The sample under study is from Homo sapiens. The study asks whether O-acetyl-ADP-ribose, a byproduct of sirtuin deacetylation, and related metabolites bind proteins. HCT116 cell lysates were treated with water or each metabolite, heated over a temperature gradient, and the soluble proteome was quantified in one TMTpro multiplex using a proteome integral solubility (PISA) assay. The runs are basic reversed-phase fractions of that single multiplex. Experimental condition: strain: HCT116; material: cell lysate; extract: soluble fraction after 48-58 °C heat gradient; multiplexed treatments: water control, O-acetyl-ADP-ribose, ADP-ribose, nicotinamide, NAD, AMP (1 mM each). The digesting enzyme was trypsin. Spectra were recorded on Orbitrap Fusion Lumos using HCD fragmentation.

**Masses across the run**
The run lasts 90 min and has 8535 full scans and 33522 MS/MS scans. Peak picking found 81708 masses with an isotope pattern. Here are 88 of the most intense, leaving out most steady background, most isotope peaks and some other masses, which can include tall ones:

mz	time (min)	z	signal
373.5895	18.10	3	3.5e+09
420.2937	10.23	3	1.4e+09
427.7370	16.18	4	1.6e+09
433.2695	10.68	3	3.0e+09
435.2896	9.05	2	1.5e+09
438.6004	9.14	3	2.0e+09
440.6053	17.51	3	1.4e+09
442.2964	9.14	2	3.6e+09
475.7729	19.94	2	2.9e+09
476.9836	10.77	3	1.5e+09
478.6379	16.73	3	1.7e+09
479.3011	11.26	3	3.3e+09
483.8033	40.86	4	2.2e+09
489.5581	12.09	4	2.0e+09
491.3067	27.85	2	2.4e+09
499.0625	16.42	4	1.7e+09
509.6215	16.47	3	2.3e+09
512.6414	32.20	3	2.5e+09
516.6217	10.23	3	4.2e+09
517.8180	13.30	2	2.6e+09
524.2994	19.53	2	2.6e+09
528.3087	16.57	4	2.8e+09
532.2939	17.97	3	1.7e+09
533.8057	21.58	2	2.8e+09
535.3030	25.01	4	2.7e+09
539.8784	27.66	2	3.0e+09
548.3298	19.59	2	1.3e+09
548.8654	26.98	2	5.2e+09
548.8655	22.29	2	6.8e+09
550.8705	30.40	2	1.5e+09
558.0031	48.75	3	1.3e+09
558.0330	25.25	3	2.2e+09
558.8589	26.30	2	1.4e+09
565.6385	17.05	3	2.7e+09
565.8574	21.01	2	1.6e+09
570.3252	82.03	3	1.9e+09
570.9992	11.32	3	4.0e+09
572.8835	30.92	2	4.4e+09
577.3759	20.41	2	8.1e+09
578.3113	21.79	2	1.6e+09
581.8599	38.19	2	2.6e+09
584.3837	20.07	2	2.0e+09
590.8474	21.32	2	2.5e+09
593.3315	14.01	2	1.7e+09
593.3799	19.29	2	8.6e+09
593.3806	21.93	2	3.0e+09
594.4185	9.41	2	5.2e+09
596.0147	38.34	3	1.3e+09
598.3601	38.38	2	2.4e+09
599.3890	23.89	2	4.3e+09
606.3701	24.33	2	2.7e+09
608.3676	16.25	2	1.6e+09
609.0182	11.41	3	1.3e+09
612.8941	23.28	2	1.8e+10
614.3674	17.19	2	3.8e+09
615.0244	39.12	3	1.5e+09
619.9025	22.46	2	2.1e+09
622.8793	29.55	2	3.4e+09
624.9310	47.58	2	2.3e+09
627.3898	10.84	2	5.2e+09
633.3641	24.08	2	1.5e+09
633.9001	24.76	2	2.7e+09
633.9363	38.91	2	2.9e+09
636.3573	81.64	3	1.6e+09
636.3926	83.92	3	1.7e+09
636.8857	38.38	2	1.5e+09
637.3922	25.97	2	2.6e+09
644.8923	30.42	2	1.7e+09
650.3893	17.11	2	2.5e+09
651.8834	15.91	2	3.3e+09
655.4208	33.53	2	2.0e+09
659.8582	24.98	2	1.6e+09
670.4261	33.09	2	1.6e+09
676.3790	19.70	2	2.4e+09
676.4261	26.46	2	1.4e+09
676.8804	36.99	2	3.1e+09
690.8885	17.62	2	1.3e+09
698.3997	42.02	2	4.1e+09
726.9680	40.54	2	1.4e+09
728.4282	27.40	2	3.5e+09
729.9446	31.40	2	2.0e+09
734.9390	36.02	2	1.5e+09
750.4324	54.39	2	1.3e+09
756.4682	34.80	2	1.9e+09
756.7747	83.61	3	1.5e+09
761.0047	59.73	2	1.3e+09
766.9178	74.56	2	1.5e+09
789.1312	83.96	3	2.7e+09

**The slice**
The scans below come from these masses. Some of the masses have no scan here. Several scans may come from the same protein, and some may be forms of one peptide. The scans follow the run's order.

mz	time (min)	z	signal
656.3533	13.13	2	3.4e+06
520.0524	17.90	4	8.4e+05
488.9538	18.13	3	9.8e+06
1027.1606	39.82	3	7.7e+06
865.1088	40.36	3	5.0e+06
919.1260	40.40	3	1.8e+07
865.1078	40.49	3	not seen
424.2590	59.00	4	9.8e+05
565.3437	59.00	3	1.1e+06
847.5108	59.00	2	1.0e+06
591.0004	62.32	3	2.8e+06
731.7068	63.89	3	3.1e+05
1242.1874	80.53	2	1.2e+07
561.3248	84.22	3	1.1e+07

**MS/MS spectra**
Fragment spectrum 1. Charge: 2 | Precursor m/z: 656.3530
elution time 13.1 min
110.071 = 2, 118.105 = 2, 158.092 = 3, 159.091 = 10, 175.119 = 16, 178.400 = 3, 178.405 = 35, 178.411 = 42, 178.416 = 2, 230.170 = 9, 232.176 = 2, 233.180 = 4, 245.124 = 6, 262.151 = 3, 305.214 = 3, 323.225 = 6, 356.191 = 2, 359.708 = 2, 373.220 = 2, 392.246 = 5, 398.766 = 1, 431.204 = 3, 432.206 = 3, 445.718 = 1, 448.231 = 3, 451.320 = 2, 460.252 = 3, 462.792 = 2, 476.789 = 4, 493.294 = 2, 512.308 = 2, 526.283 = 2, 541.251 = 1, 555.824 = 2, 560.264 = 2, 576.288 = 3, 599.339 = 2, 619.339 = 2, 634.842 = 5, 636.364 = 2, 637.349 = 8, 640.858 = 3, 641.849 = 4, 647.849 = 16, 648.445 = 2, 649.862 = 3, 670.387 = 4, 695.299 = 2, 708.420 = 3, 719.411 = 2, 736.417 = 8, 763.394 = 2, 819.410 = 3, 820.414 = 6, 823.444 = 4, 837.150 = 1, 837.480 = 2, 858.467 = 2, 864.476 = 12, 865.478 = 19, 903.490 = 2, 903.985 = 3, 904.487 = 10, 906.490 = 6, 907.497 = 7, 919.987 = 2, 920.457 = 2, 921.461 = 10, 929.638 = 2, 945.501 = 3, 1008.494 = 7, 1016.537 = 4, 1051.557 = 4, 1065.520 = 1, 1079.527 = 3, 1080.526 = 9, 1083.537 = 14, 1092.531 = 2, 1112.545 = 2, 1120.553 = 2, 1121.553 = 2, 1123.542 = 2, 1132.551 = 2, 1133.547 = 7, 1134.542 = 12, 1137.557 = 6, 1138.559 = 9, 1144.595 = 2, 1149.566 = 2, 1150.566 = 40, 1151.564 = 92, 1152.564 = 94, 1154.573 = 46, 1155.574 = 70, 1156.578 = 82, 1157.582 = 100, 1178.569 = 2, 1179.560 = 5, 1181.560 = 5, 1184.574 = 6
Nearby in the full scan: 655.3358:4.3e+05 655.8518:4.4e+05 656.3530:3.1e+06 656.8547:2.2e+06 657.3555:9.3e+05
Proposed sequence: (tmtpro)-STGSVQWSR
Confidence: fairly high, 90%
Runners-up: none found
Matched peaks: 158.092 y1-NH3; 159.091 imm(W); 175.119 y1; 245.124 y2-NH3; 262.151 y2; 305.214 intact tag; 392.246 b1; 431.204 y3-NH3; 448.231 y3; 493.294 b2; 576.288 y4; 619.339 b4-H2O; 637.349 b4; 708.420 a5; 736.417 b5; 819.410 y7; 864.476 b6; 920.457 y8; 1120.553 b8-NH3

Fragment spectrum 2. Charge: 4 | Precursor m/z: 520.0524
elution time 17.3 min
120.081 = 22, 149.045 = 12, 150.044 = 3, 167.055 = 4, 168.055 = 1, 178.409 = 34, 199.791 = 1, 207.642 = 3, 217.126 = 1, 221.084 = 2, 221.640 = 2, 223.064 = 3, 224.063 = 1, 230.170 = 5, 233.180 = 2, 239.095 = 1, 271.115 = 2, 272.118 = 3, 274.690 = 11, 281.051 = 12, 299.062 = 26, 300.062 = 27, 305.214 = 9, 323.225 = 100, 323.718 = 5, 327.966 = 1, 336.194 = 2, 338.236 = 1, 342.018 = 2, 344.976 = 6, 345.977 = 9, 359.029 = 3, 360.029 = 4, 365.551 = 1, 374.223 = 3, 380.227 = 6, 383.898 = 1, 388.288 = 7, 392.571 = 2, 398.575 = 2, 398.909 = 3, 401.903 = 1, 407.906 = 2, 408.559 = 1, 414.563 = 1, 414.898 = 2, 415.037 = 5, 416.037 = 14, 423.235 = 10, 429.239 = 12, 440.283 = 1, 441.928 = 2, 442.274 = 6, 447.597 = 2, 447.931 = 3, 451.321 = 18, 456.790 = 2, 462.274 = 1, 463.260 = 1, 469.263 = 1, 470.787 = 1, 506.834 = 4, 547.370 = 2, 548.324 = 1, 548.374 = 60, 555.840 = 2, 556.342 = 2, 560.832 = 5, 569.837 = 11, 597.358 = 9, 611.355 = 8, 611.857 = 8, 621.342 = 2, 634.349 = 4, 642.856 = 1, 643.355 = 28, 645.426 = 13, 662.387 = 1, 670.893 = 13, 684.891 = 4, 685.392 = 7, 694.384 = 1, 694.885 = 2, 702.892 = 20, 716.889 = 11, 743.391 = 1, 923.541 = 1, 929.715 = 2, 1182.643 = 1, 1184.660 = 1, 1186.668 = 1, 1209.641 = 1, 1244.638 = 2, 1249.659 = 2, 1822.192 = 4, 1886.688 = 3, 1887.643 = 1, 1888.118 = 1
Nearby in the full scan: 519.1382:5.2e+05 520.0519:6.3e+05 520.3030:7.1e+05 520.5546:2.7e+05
Proposed sequence: (tmtpro)-HTQIRPTM(ox)FPPK(tmtpro)
Confidence: high, 99%
Runners-up: none found
Matched peaks: 120.081 imm(F); 221.640 b1(2+); 274.690 y2(2+); 305.214 intact tag; 336.194 b3(2+); 380.227 b7(3+); 429.239 b8(3+); 442.274 b1; 451.321 y1; 462.274 b5-NH3(2+); 470.787 b5(2+); 548.374 y2; 560.832 b7-H2O(2+); 569.837 b7(2+); 634.349 b8-H2O(2+); 643.355 b8(2+); 645.426 y3; 716.889 b9(2+); 923.541 b5-NH3

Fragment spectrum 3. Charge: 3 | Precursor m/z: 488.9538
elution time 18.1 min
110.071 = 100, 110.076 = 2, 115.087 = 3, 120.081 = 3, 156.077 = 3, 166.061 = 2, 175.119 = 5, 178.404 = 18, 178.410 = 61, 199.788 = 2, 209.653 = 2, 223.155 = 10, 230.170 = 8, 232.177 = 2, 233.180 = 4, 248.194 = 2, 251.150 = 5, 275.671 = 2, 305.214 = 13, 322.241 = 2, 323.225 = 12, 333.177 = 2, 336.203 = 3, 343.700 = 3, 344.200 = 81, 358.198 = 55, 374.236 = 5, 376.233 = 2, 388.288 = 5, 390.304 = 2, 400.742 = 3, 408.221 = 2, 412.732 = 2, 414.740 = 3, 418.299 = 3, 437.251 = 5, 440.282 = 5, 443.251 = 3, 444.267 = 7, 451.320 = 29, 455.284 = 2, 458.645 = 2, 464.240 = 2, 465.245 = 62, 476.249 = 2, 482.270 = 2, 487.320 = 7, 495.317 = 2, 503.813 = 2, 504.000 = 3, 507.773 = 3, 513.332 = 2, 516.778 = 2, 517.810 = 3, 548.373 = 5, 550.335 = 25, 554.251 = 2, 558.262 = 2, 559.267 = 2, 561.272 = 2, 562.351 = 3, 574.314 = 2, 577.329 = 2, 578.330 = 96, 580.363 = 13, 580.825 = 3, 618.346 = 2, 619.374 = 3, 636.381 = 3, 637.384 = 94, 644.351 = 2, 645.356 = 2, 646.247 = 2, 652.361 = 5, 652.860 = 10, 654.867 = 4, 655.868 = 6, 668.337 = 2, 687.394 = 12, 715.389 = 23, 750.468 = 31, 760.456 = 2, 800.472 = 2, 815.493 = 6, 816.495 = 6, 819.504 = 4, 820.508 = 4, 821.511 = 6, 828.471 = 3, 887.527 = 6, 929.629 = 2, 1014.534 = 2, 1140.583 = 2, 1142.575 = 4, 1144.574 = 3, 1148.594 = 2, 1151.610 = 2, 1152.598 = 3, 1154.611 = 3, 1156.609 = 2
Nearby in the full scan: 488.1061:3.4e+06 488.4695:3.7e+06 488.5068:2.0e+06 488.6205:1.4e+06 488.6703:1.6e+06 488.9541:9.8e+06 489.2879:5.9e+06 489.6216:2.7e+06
Proposed sequence: (tmtpro)-C(cam)IHIGEK(tmtpro)
Confidence: high, 99%
Runners-up: none found
Matched peaks: 110.071 imm(H); 223.155 int. IH-CO; 251.150 int. IH; 305.214 intact tag; 358.198 b3(2+); 414.740 b4(2+); 437.251 a1; 443.251 b5(2+); 444.267 y5(2+); 451.320 y1; 465.245 b1; 507.773 b6(2+); 550.335 a2; 562.351 y2-H2O; 578.330 b2; 580.363 y2; 619.374 y3-H2O; 637.384 y3; 687.394 a3; 715.389 b3; 750.468 y4; 828.471 b4; 887.527 y5; 1014.534 b6

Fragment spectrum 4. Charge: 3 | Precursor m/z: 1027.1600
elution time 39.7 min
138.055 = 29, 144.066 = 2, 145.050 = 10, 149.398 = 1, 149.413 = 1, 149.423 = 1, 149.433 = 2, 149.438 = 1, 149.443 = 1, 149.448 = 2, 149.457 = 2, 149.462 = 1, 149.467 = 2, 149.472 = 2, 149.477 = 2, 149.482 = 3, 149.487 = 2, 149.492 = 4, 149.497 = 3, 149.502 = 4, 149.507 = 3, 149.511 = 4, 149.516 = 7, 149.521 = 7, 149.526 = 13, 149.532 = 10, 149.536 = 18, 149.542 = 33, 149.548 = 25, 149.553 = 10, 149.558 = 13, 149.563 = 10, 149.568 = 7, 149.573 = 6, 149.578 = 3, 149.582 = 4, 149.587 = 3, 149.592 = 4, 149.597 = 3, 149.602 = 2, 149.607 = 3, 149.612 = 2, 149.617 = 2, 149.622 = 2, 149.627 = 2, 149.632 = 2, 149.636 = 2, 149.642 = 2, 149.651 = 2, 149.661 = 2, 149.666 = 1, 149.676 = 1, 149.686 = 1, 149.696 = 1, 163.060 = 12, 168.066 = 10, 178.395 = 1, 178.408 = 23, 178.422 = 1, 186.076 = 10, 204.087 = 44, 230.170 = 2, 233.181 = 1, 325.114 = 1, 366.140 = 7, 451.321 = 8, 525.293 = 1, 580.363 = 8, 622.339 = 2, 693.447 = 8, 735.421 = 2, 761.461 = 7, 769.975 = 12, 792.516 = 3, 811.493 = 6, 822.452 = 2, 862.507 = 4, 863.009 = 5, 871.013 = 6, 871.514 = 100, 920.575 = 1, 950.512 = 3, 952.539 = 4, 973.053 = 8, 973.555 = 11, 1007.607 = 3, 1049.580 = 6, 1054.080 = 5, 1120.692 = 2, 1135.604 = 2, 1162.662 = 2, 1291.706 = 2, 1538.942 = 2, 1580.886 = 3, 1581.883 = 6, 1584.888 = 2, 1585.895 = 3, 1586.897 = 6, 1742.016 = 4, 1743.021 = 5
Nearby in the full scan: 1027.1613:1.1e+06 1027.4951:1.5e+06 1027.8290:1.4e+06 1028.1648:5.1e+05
Proposed sequence: (tmtpro)-N(HexNAc2Hex7)ISQVLEK(tmtpro)
Confidence: fairly high, 90%
Runners-up: none found
Matched peaks: 138.055 oxonium HexNAc fragment; 144.066 oxonium HexNAc fragment; 168.066 oxonium HexNAc-2H2O; 186.076 oxonium HexNAc-H2O; 204.087 oxonium HexNAc; 366.140 oxonium HexHexNAc; 451.321 y1; 580.363 y2; 693.447 y3; 769.975 Y0(2+); 792.516 y4; 871.514 Y1(2+); 920.575 y5; 973.053 Y2(2+); 973.555 Y2(2+) iso1; 1007.607 y6; 1054.080 Y3(2+); 1120.692 y7; 1538.942 Y0; 1742.016 Y1; 1743.021 Y1 iso1

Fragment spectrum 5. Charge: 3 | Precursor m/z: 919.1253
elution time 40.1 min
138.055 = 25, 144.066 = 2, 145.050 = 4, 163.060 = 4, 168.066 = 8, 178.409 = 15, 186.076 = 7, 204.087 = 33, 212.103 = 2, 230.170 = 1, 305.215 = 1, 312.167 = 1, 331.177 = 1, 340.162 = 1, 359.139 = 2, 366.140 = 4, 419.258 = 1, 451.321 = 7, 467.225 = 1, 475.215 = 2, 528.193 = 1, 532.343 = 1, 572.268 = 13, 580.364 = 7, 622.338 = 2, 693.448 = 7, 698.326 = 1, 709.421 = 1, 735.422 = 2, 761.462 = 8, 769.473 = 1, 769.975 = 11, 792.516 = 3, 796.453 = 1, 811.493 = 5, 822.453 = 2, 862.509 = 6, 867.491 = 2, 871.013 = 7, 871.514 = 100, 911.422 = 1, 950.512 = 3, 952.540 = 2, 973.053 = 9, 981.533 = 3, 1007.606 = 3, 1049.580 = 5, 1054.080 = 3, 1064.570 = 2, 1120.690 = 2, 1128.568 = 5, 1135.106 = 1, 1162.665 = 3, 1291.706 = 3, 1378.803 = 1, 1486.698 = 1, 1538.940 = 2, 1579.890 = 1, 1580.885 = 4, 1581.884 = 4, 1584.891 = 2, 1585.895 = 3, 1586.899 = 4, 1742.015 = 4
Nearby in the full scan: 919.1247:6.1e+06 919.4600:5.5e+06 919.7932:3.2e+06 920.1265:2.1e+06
Proposed sequence: (tmtpro)-N(HexNAc2Hex5)ISQVLEK(tmtpro)
Confidence: fairly high, 90%
Runners-up: none found
Matched peaks: 138.055 oxonium HexNAc fragment; 144.066 oxonium HexNAc fragment; 168.066 oxonium HexNAc-2H2O; 186.076 oxonium HexNAc-H2O; 204.087 oxonium HexNAc; 305.215 intact tag; 366.140 oxonium HexHexNAc; 419.258 b1; 451.321 y1; 528.193 oxonium Hex2HexNAc; 532.343 b2; 580.364 y2; 693.448 y3; 769.975 Y0(2+); 792.516 y4; 871.514 Y1(2+); 973.053 Y2(2+); 1007.606 y6; 1054.080 Y3(2+); 1120.690 y7; 1135.106 Y4(2+); 1538.940 Y0; 1742.015 Y1

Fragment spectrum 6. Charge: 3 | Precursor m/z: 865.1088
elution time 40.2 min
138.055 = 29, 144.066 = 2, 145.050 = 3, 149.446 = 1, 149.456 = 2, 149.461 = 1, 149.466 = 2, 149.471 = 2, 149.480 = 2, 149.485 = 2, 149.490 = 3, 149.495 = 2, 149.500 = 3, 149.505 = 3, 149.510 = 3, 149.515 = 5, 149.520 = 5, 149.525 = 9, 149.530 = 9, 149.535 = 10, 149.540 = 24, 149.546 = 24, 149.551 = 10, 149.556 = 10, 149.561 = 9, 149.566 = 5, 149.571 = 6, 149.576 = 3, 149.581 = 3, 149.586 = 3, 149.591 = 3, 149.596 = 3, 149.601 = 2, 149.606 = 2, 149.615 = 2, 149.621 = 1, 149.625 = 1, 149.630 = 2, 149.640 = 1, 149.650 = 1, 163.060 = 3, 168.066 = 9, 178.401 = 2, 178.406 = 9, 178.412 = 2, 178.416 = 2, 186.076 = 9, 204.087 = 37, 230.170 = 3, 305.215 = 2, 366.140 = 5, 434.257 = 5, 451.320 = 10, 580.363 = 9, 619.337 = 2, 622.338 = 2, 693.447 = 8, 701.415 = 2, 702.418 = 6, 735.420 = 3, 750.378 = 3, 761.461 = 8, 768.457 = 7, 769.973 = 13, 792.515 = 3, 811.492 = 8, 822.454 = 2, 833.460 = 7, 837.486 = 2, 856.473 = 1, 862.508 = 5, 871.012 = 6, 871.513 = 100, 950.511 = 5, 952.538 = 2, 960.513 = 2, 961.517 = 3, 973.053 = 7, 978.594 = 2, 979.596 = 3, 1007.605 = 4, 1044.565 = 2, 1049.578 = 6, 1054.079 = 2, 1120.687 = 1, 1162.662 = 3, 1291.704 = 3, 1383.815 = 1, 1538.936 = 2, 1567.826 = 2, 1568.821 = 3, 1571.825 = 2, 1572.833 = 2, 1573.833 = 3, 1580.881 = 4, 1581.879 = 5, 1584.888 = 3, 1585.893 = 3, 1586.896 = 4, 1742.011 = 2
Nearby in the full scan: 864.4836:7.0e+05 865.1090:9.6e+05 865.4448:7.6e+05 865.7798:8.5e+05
Proposed sequence: (tmtpro)-N(HexNAc2Hex4)ISQVLEK(tmtpro)
Confidence: fairly high, 90%
Runners-up: none found
Matched peaks: 138.055 oxonium HexNAc fragment; 144.066 oxonium HexNAc fragment; 168.066 oxonium HexNAc-2H2O; 186.076 oxonium HexNAc-H2O; 204.087 oxonium HexNAc; 305.215 intact tag; 366.140 oxonium HexHexNAc; 451.320 y1; 580.363 y2; 693.447 y3; 769.973 Y0(2+); 792.515 y4; 871.513 Y1(2+); 973.053 Y2(2+); 1007.605 y6; 1054.079 Y3(2+); 1120.687 y7; 1538.936 Y0; 1742.011 Y1

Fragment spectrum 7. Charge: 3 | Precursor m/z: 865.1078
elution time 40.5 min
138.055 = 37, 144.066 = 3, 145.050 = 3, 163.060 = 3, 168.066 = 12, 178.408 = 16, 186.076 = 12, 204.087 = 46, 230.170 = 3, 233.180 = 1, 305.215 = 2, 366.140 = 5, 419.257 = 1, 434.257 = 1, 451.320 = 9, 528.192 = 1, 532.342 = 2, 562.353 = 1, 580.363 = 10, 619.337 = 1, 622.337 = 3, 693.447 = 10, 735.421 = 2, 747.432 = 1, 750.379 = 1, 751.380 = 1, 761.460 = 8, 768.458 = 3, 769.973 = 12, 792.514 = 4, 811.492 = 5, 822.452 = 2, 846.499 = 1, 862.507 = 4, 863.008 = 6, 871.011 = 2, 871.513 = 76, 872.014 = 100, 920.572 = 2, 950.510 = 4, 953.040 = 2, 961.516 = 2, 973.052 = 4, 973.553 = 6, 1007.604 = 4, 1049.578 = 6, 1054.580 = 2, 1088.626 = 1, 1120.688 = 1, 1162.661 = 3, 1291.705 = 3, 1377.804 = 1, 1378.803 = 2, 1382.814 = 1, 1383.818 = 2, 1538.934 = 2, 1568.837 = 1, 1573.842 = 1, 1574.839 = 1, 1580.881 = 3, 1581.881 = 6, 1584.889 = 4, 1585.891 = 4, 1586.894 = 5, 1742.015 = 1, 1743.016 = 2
Proposed sequence: (tmtpro)-N(HexNAc2Hex4)ISQVLEK(tmtpro)
Confidence: fairly high, 90%
Runners-up: none found
Matched peaks: 138.055 oxonium HexNAc fragment; 144.066 oxonium HexNAc fragment; 168.066 oxonium HexNAc-2H2O; 186.076 oxonium HexNAc-H2O; 204.087 oxonium HexNAc; 305.215 intact tag; 366.140 oxonium HexHexNAc; 419.257 b1; 451.320 y1; 528.192 oxonium Hex2HexNAc; 532.342 b2; 562.353 y2-H2O; 580.363 y2; 693.447 y3; 747.432 b4; 769.973 Y0(2+); 792.514 y4; 846.499 b5; 871.513 Y1(2+); 872.014 Y1(2+) iso1; 920.572 y5; 973.052 Y2(2+); 973.553 Y2(2+) iso1; 1007.604 y6; 1088.626 b7; 1120.688 y7; 1538.934 Y0; 1742.015 Y1; 1743.016 Y1 iso1

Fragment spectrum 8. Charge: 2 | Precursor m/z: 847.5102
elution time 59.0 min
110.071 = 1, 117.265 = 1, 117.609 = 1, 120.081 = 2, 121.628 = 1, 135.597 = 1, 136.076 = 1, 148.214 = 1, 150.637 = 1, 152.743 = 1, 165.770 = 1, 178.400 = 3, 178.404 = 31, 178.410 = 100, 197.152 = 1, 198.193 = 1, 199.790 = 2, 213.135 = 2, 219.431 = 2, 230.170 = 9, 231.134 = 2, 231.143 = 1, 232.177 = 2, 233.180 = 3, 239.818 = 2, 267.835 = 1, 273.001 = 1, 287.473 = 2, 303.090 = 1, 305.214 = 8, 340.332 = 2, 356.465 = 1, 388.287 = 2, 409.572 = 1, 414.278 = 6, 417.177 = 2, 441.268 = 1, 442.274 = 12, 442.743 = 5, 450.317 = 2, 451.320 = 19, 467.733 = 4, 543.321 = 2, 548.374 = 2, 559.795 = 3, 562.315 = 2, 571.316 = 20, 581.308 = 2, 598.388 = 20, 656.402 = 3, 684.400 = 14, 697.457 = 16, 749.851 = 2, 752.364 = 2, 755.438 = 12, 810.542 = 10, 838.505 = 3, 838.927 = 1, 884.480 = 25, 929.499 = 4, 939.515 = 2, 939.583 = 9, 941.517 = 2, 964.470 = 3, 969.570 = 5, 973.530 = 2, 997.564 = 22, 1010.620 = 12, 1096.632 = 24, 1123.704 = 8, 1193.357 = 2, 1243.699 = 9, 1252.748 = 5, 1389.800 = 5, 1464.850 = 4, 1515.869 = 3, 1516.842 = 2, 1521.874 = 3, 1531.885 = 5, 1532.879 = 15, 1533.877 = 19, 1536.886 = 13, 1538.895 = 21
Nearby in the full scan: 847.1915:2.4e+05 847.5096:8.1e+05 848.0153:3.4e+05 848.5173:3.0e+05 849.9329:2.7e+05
Proposed sequence: (tmtpro)-HELAEIVFK(tmtpro)
Confidence: high, 99%
Runners-up: none found
Matched peaks: 110.071 imm(H); 120.081 imm(F); 305.214 intact tag; 414.278 a1; 442.274 b1; 442.743 b5(2+); 451.320 y1; 543.321 a2; 571.316 b2; 598.388 y2; 656.402 a3; 684.400 b3; 697.457 y3; 755.438 b4; 810.542 y4; 838.505 parent-H2O(2+); 884.480 b5; 939.583 y5; 969.570 a6; 997.564 b6; 1010.620 y6; 1096.632 b7; 1123.704 y7; 1243.699 b8; 1252.748 y8

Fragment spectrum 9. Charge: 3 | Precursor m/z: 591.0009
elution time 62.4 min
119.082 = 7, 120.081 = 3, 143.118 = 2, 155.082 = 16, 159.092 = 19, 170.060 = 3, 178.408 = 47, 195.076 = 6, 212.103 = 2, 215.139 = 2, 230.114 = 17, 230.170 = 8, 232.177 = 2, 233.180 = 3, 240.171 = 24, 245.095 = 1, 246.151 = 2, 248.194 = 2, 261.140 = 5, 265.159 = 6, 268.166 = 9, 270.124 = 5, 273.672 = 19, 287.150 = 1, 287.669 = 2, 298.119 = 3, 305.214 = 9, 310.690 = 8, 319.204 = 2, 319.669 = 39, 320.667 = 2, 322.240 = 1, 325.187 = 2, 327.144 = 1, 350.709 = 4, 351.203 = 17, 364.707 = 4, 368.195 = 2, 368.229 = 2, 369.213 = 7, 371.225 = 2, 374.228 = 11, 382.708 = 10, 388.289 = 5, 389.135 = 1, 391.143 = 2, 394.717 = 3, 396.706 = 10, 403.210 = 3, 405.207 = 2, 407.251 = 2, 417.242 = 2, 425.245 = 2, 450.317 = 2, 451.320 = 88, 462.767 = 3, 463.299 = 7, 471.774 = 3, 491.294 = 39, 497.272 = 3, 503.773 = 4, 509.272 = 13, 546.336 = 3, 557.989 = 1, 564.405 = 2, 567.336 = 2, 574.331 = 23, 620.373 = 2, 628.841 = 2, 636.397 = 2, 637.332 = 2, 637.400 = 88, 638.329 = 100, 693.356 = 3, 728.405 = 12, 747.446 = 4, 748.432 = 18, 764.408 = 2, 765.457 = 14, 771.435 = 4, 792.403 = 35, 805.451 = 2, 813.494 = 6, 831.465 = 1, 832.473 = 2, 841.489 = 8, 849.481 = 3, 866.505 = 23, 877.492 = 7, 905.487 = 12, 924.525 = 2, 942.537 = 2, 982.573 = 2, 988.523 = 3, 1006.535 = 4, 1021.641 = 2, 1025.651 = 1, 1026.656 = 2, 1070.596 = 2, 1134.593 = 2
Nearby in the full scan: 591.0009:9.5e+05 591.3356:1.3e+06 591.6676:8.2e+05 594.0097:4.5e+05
Proposed sequence: (tmtpro)-WM(ox)PGITQWK(tmtpro)
Confidence: high, 99%
Runners-up: none found
Matched peaks: 155.082 int. PG; 159.092 imm(W); 212.103 int. TQ-H2O; 215.139 int. IT; 230.114 int. TQ; 245.095 int. M(ox)P; 268.166 int. PGI; 305.214 intact tag; 310.690 y2-NH3(2+); 319.204 y2(2+); 369.213 int. PGIT; 425.245 y4-NH3(2+); 451.320 y1; 463.299 a1; 491.294 b1; 497.272 int. PGITQ; 567.336 y7(2+); 574.331 b2-CH4SO; 620.373 y2-NH3; 637.400 y2; 638.329 b2; 728.405 b4-CH4SO; 747.446 y3-H2O; 748.432 y3-NH3; 764.408 a4; 765.457 y3; 792.403 b4; 841.489 b5-CH4SO; 849.481 y4-NH3; 866.505 y4; 877.492 a5; 905.487 b5; 942.537 b6-CH4SO; 988.523 b6-H2O; 1006.535 b6; 1070.596 b7-CH4SO; 1134.593 b7

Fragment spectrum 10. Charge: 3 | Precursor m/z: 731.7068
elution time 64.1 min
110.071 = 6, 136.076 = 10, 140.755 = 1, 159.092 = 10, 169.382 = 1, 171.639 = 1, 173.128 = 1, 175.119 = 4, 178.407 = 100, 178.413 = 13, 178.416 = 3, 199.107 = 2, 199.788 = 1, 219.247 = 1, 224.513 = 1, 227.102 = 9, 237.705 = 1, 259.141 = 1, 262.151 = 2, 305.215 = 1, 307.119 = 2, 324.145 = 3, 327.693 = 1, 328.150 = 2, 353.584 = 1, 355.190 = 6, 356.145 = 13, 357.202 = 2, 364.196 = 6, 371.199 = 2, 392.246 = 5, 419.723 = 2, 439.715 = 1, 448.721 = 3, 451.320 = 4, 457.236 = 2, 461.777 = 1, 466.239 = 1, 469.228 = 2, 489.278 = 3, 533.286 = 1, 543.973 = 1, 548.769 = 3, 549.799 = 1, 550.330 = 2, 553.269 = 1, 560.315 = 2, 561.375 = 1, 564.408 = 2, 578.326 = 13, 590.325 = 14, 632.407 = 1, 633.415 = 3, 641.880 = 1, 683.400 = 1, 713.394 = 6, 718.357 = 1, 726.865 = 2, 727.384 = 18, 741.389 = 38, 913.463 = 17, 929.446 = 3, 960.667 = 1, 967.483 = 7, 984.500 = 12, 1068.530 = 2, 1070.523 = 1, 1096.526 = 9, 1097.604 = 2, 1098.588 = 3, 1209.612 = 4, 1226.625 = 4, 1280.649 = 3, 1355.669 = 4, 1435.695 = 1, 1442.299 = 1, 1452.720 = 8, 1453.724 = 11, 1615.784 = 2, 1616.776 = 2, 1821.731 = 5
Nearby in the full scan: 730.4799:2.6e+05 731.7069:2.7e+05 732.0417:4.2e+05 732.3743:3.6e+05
Proposed sequence: (tmtpro)-SWYPEELAWHTNLSR
Confidence: high, 99%
Runners-up: none found
Matched peaks: 110.071 imm(H); 136.076 imm(Y); 159.092 imm(W); 175.119 y1; 199.107 int. PE-CO; 227.102 int. PE; 262.151 y2; 305.215 intact tag; 324.145 int. WH; 355.190 y6-H2O(2+); 356.145 int. PEE; 364.196 y6(2+); 392.246 b1; 448.721 y7-NH3(2+); 457.236 y7(2+); 466.239 int. HTNL; 469.228 int. PEEL; 489.278 y4; 550.330 a2; 560.315 b2-H2O; 578.326 b2; 590.325 y5; 713.394 a3; 718.357 y12-NH3(2+); 726.865 y12(2+); 727.384 y6; 741.389 b3; 913.463 y7; 967.483 b5; 984.500 y8; 1068.530 a6; 1096.526 b6; 1209.612 b7; 1226.625 y10; 1280.649 b8; 1355.669 y11; 1435.695 y12-NH3; 1452.720 y12; 1453.724 y12 iso1; 1615.784 y13; 1616.776 y13 iso1

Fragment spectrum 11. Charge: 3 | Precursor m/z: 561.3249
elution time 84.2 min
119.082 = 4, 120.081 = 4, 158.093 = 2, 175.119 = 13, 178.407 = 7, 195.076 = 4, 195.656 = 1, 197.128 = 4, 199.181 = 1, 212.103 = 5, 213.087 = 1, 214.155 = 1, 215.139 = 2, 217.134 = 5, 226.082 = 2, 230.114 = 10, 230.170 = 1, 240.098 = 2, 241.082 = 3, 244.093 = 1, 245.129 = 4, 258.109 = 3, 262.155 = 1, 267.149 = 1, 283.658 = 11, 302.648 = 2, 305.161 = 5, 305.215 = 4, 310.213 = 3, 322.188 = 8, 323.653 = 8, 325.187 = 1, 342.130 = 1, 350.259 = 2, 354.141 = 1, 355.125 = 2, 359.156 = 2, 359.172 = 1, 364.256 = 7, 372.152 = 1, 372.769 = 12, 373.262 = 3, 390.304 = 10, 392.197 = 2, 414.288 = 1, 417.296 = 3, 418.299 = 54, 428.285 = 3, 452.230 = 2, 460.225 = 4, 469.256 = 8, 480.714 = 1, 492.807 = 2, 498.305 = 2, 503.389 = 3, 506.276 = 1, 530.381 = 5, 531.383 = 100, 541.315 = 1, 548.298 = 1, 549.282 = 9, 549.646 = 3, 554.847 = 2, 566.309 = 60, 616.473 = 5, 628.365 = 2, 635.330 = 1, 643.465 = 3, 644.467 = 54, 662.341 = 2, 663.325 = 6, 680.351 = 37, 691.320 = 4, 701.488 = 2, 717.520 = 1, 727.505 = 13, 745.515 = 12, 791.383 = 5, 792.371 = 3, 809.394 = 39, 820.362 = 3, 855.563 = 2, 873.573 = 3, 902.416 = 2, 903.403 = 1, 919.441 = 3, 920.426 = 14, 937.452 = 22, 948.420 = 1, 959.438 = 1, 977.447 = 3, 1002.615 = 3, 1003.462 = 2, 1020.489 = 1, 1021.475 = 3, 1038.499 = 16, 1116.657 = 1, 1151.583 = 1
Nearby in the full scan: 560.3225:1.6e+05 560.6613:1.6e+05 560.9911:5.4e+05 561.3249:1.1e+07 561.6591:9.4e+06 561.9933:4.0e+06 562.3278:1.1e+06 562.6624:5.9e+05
Proposed sequence: (tmtpro)-ILLTQENPFFR
Confidence: high, 99%
Runners-up: none found
Matched peaks: 120.081 imm(F); 158.093 y1-NH3; 175.119 y1; 197.128 int. LT-H2O; 212.103 int. NP; 215.139 int. LT; 217.134 int. PF-CO; 226.082 int. EN-H2O; 230.114 int. TQ; 240.098 int. QE-H2O; 244.093 int. EN; 245.129 int. PF; 258.109 int. QE; 283.658 y4(2+); 305.161 y2-NH3; 305.215 intact tag; 322.188 y2; 354.141 int. QEN-H2O; 359.156 int. TQE; 359.172 int. NPF; 372.152 int. QEN; 390.304 a1; 392.197 int. PFF; 418.299 b1; 452.230 y3-NH3; 460.225 y7-H2O(2+); 469.256 y3; 503.389 a2; 531.383 b2; 548.298 y4-H2O; 549.282 y4-NH3; 566.309 y4; 616.473 a3; 644.467 b3; 663.325 y5-NH3; 680.351 y5; 717.520 a4; 727.505 b4-H2O; 745.515 b4; 791.383 y6-H2O; 792.371 y6-NH3; 809.394 y6; 855.563 b5-H2O; 873.573 b5; 919.441 y7-H2O; 920.426 y7-NH3; 937.452 y7; 1002.615 b6; 1020.489 y8-H2O; 1021.475 y8-NH3; 1038.499 y8; 1116.657 b7; 1151.583 y9

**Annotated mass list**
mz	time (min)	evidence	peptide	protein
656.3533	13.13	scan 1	(tmtpro)-STGSVQWSR	ADAM10
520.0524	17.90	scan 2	(tmtpro)-HTQIRPTM(ox)FPPK(tmtpro)	NSUN2
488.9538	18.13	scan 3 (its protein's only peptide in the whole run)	(tmtpro)-C(cam)IHIGEK(tmtpro)	TOB1 (rests on one peptide)
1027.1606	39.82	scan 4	(tmtpro)-N(HexNAc2Hex7)ISQVLEK(tmtpro)	ADAM10
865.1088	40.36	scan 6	(tmtpro)-N(HexNAc2Hex4)ISQVLEK(tmtpro)	ADAM10
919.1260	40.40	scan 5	(tmtpro)-N(HexNAc2Hex5)ISQVLEK(tmtpro)	ADAM10
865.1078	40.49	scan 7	(tmtpro)-N(HexNAc2Hex4)ISQVLEK(tmtpro)	ADAM10
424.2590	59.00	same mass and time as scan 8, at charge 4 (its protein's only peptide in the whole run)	(tmtpro)-HELAEIVFK(tmtpro)	MRPS17 (rests on one peptide)
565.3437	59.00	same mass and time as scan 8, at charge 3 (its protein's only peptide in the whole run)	(tmtpro)-HELAEIVFK(tmtpro)	MRPS17 (rests on one peptide)
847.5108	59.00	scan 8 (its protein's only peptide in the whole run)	(tmtpro)-HELAEIVFK(tmtpro)	MRPS17 (rests on one peptide)
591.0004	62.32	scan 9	(tmtpro)-WM(ox)PGITQWK(tmtpro)	NSUN2
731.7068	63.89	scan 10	(tmtpro)-SWYPEELAWHTNLSR	NSUN2
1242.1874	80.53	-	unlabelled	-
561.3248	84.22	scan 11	(tmtpro)-ILLTQENPFFR	NSUN2

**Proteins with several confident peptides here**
- Scans 1, 4, 5, 6 and 7: 2 peptides of Disintegrin and metalloproteinase domain-containing protein 10 (ADAM10, O14672). These scans cover residues 439-446 and 609-617 of its 748 residues.
- Scans 2, 9, 10 and 11: 4 peptides of RNA cytosine C(5)-methyltransferase NSUN2 (NSUN2, Q08J23). These scans cover residues 119-133, 357-365, 385-396 and 629-639 of its 767 residues.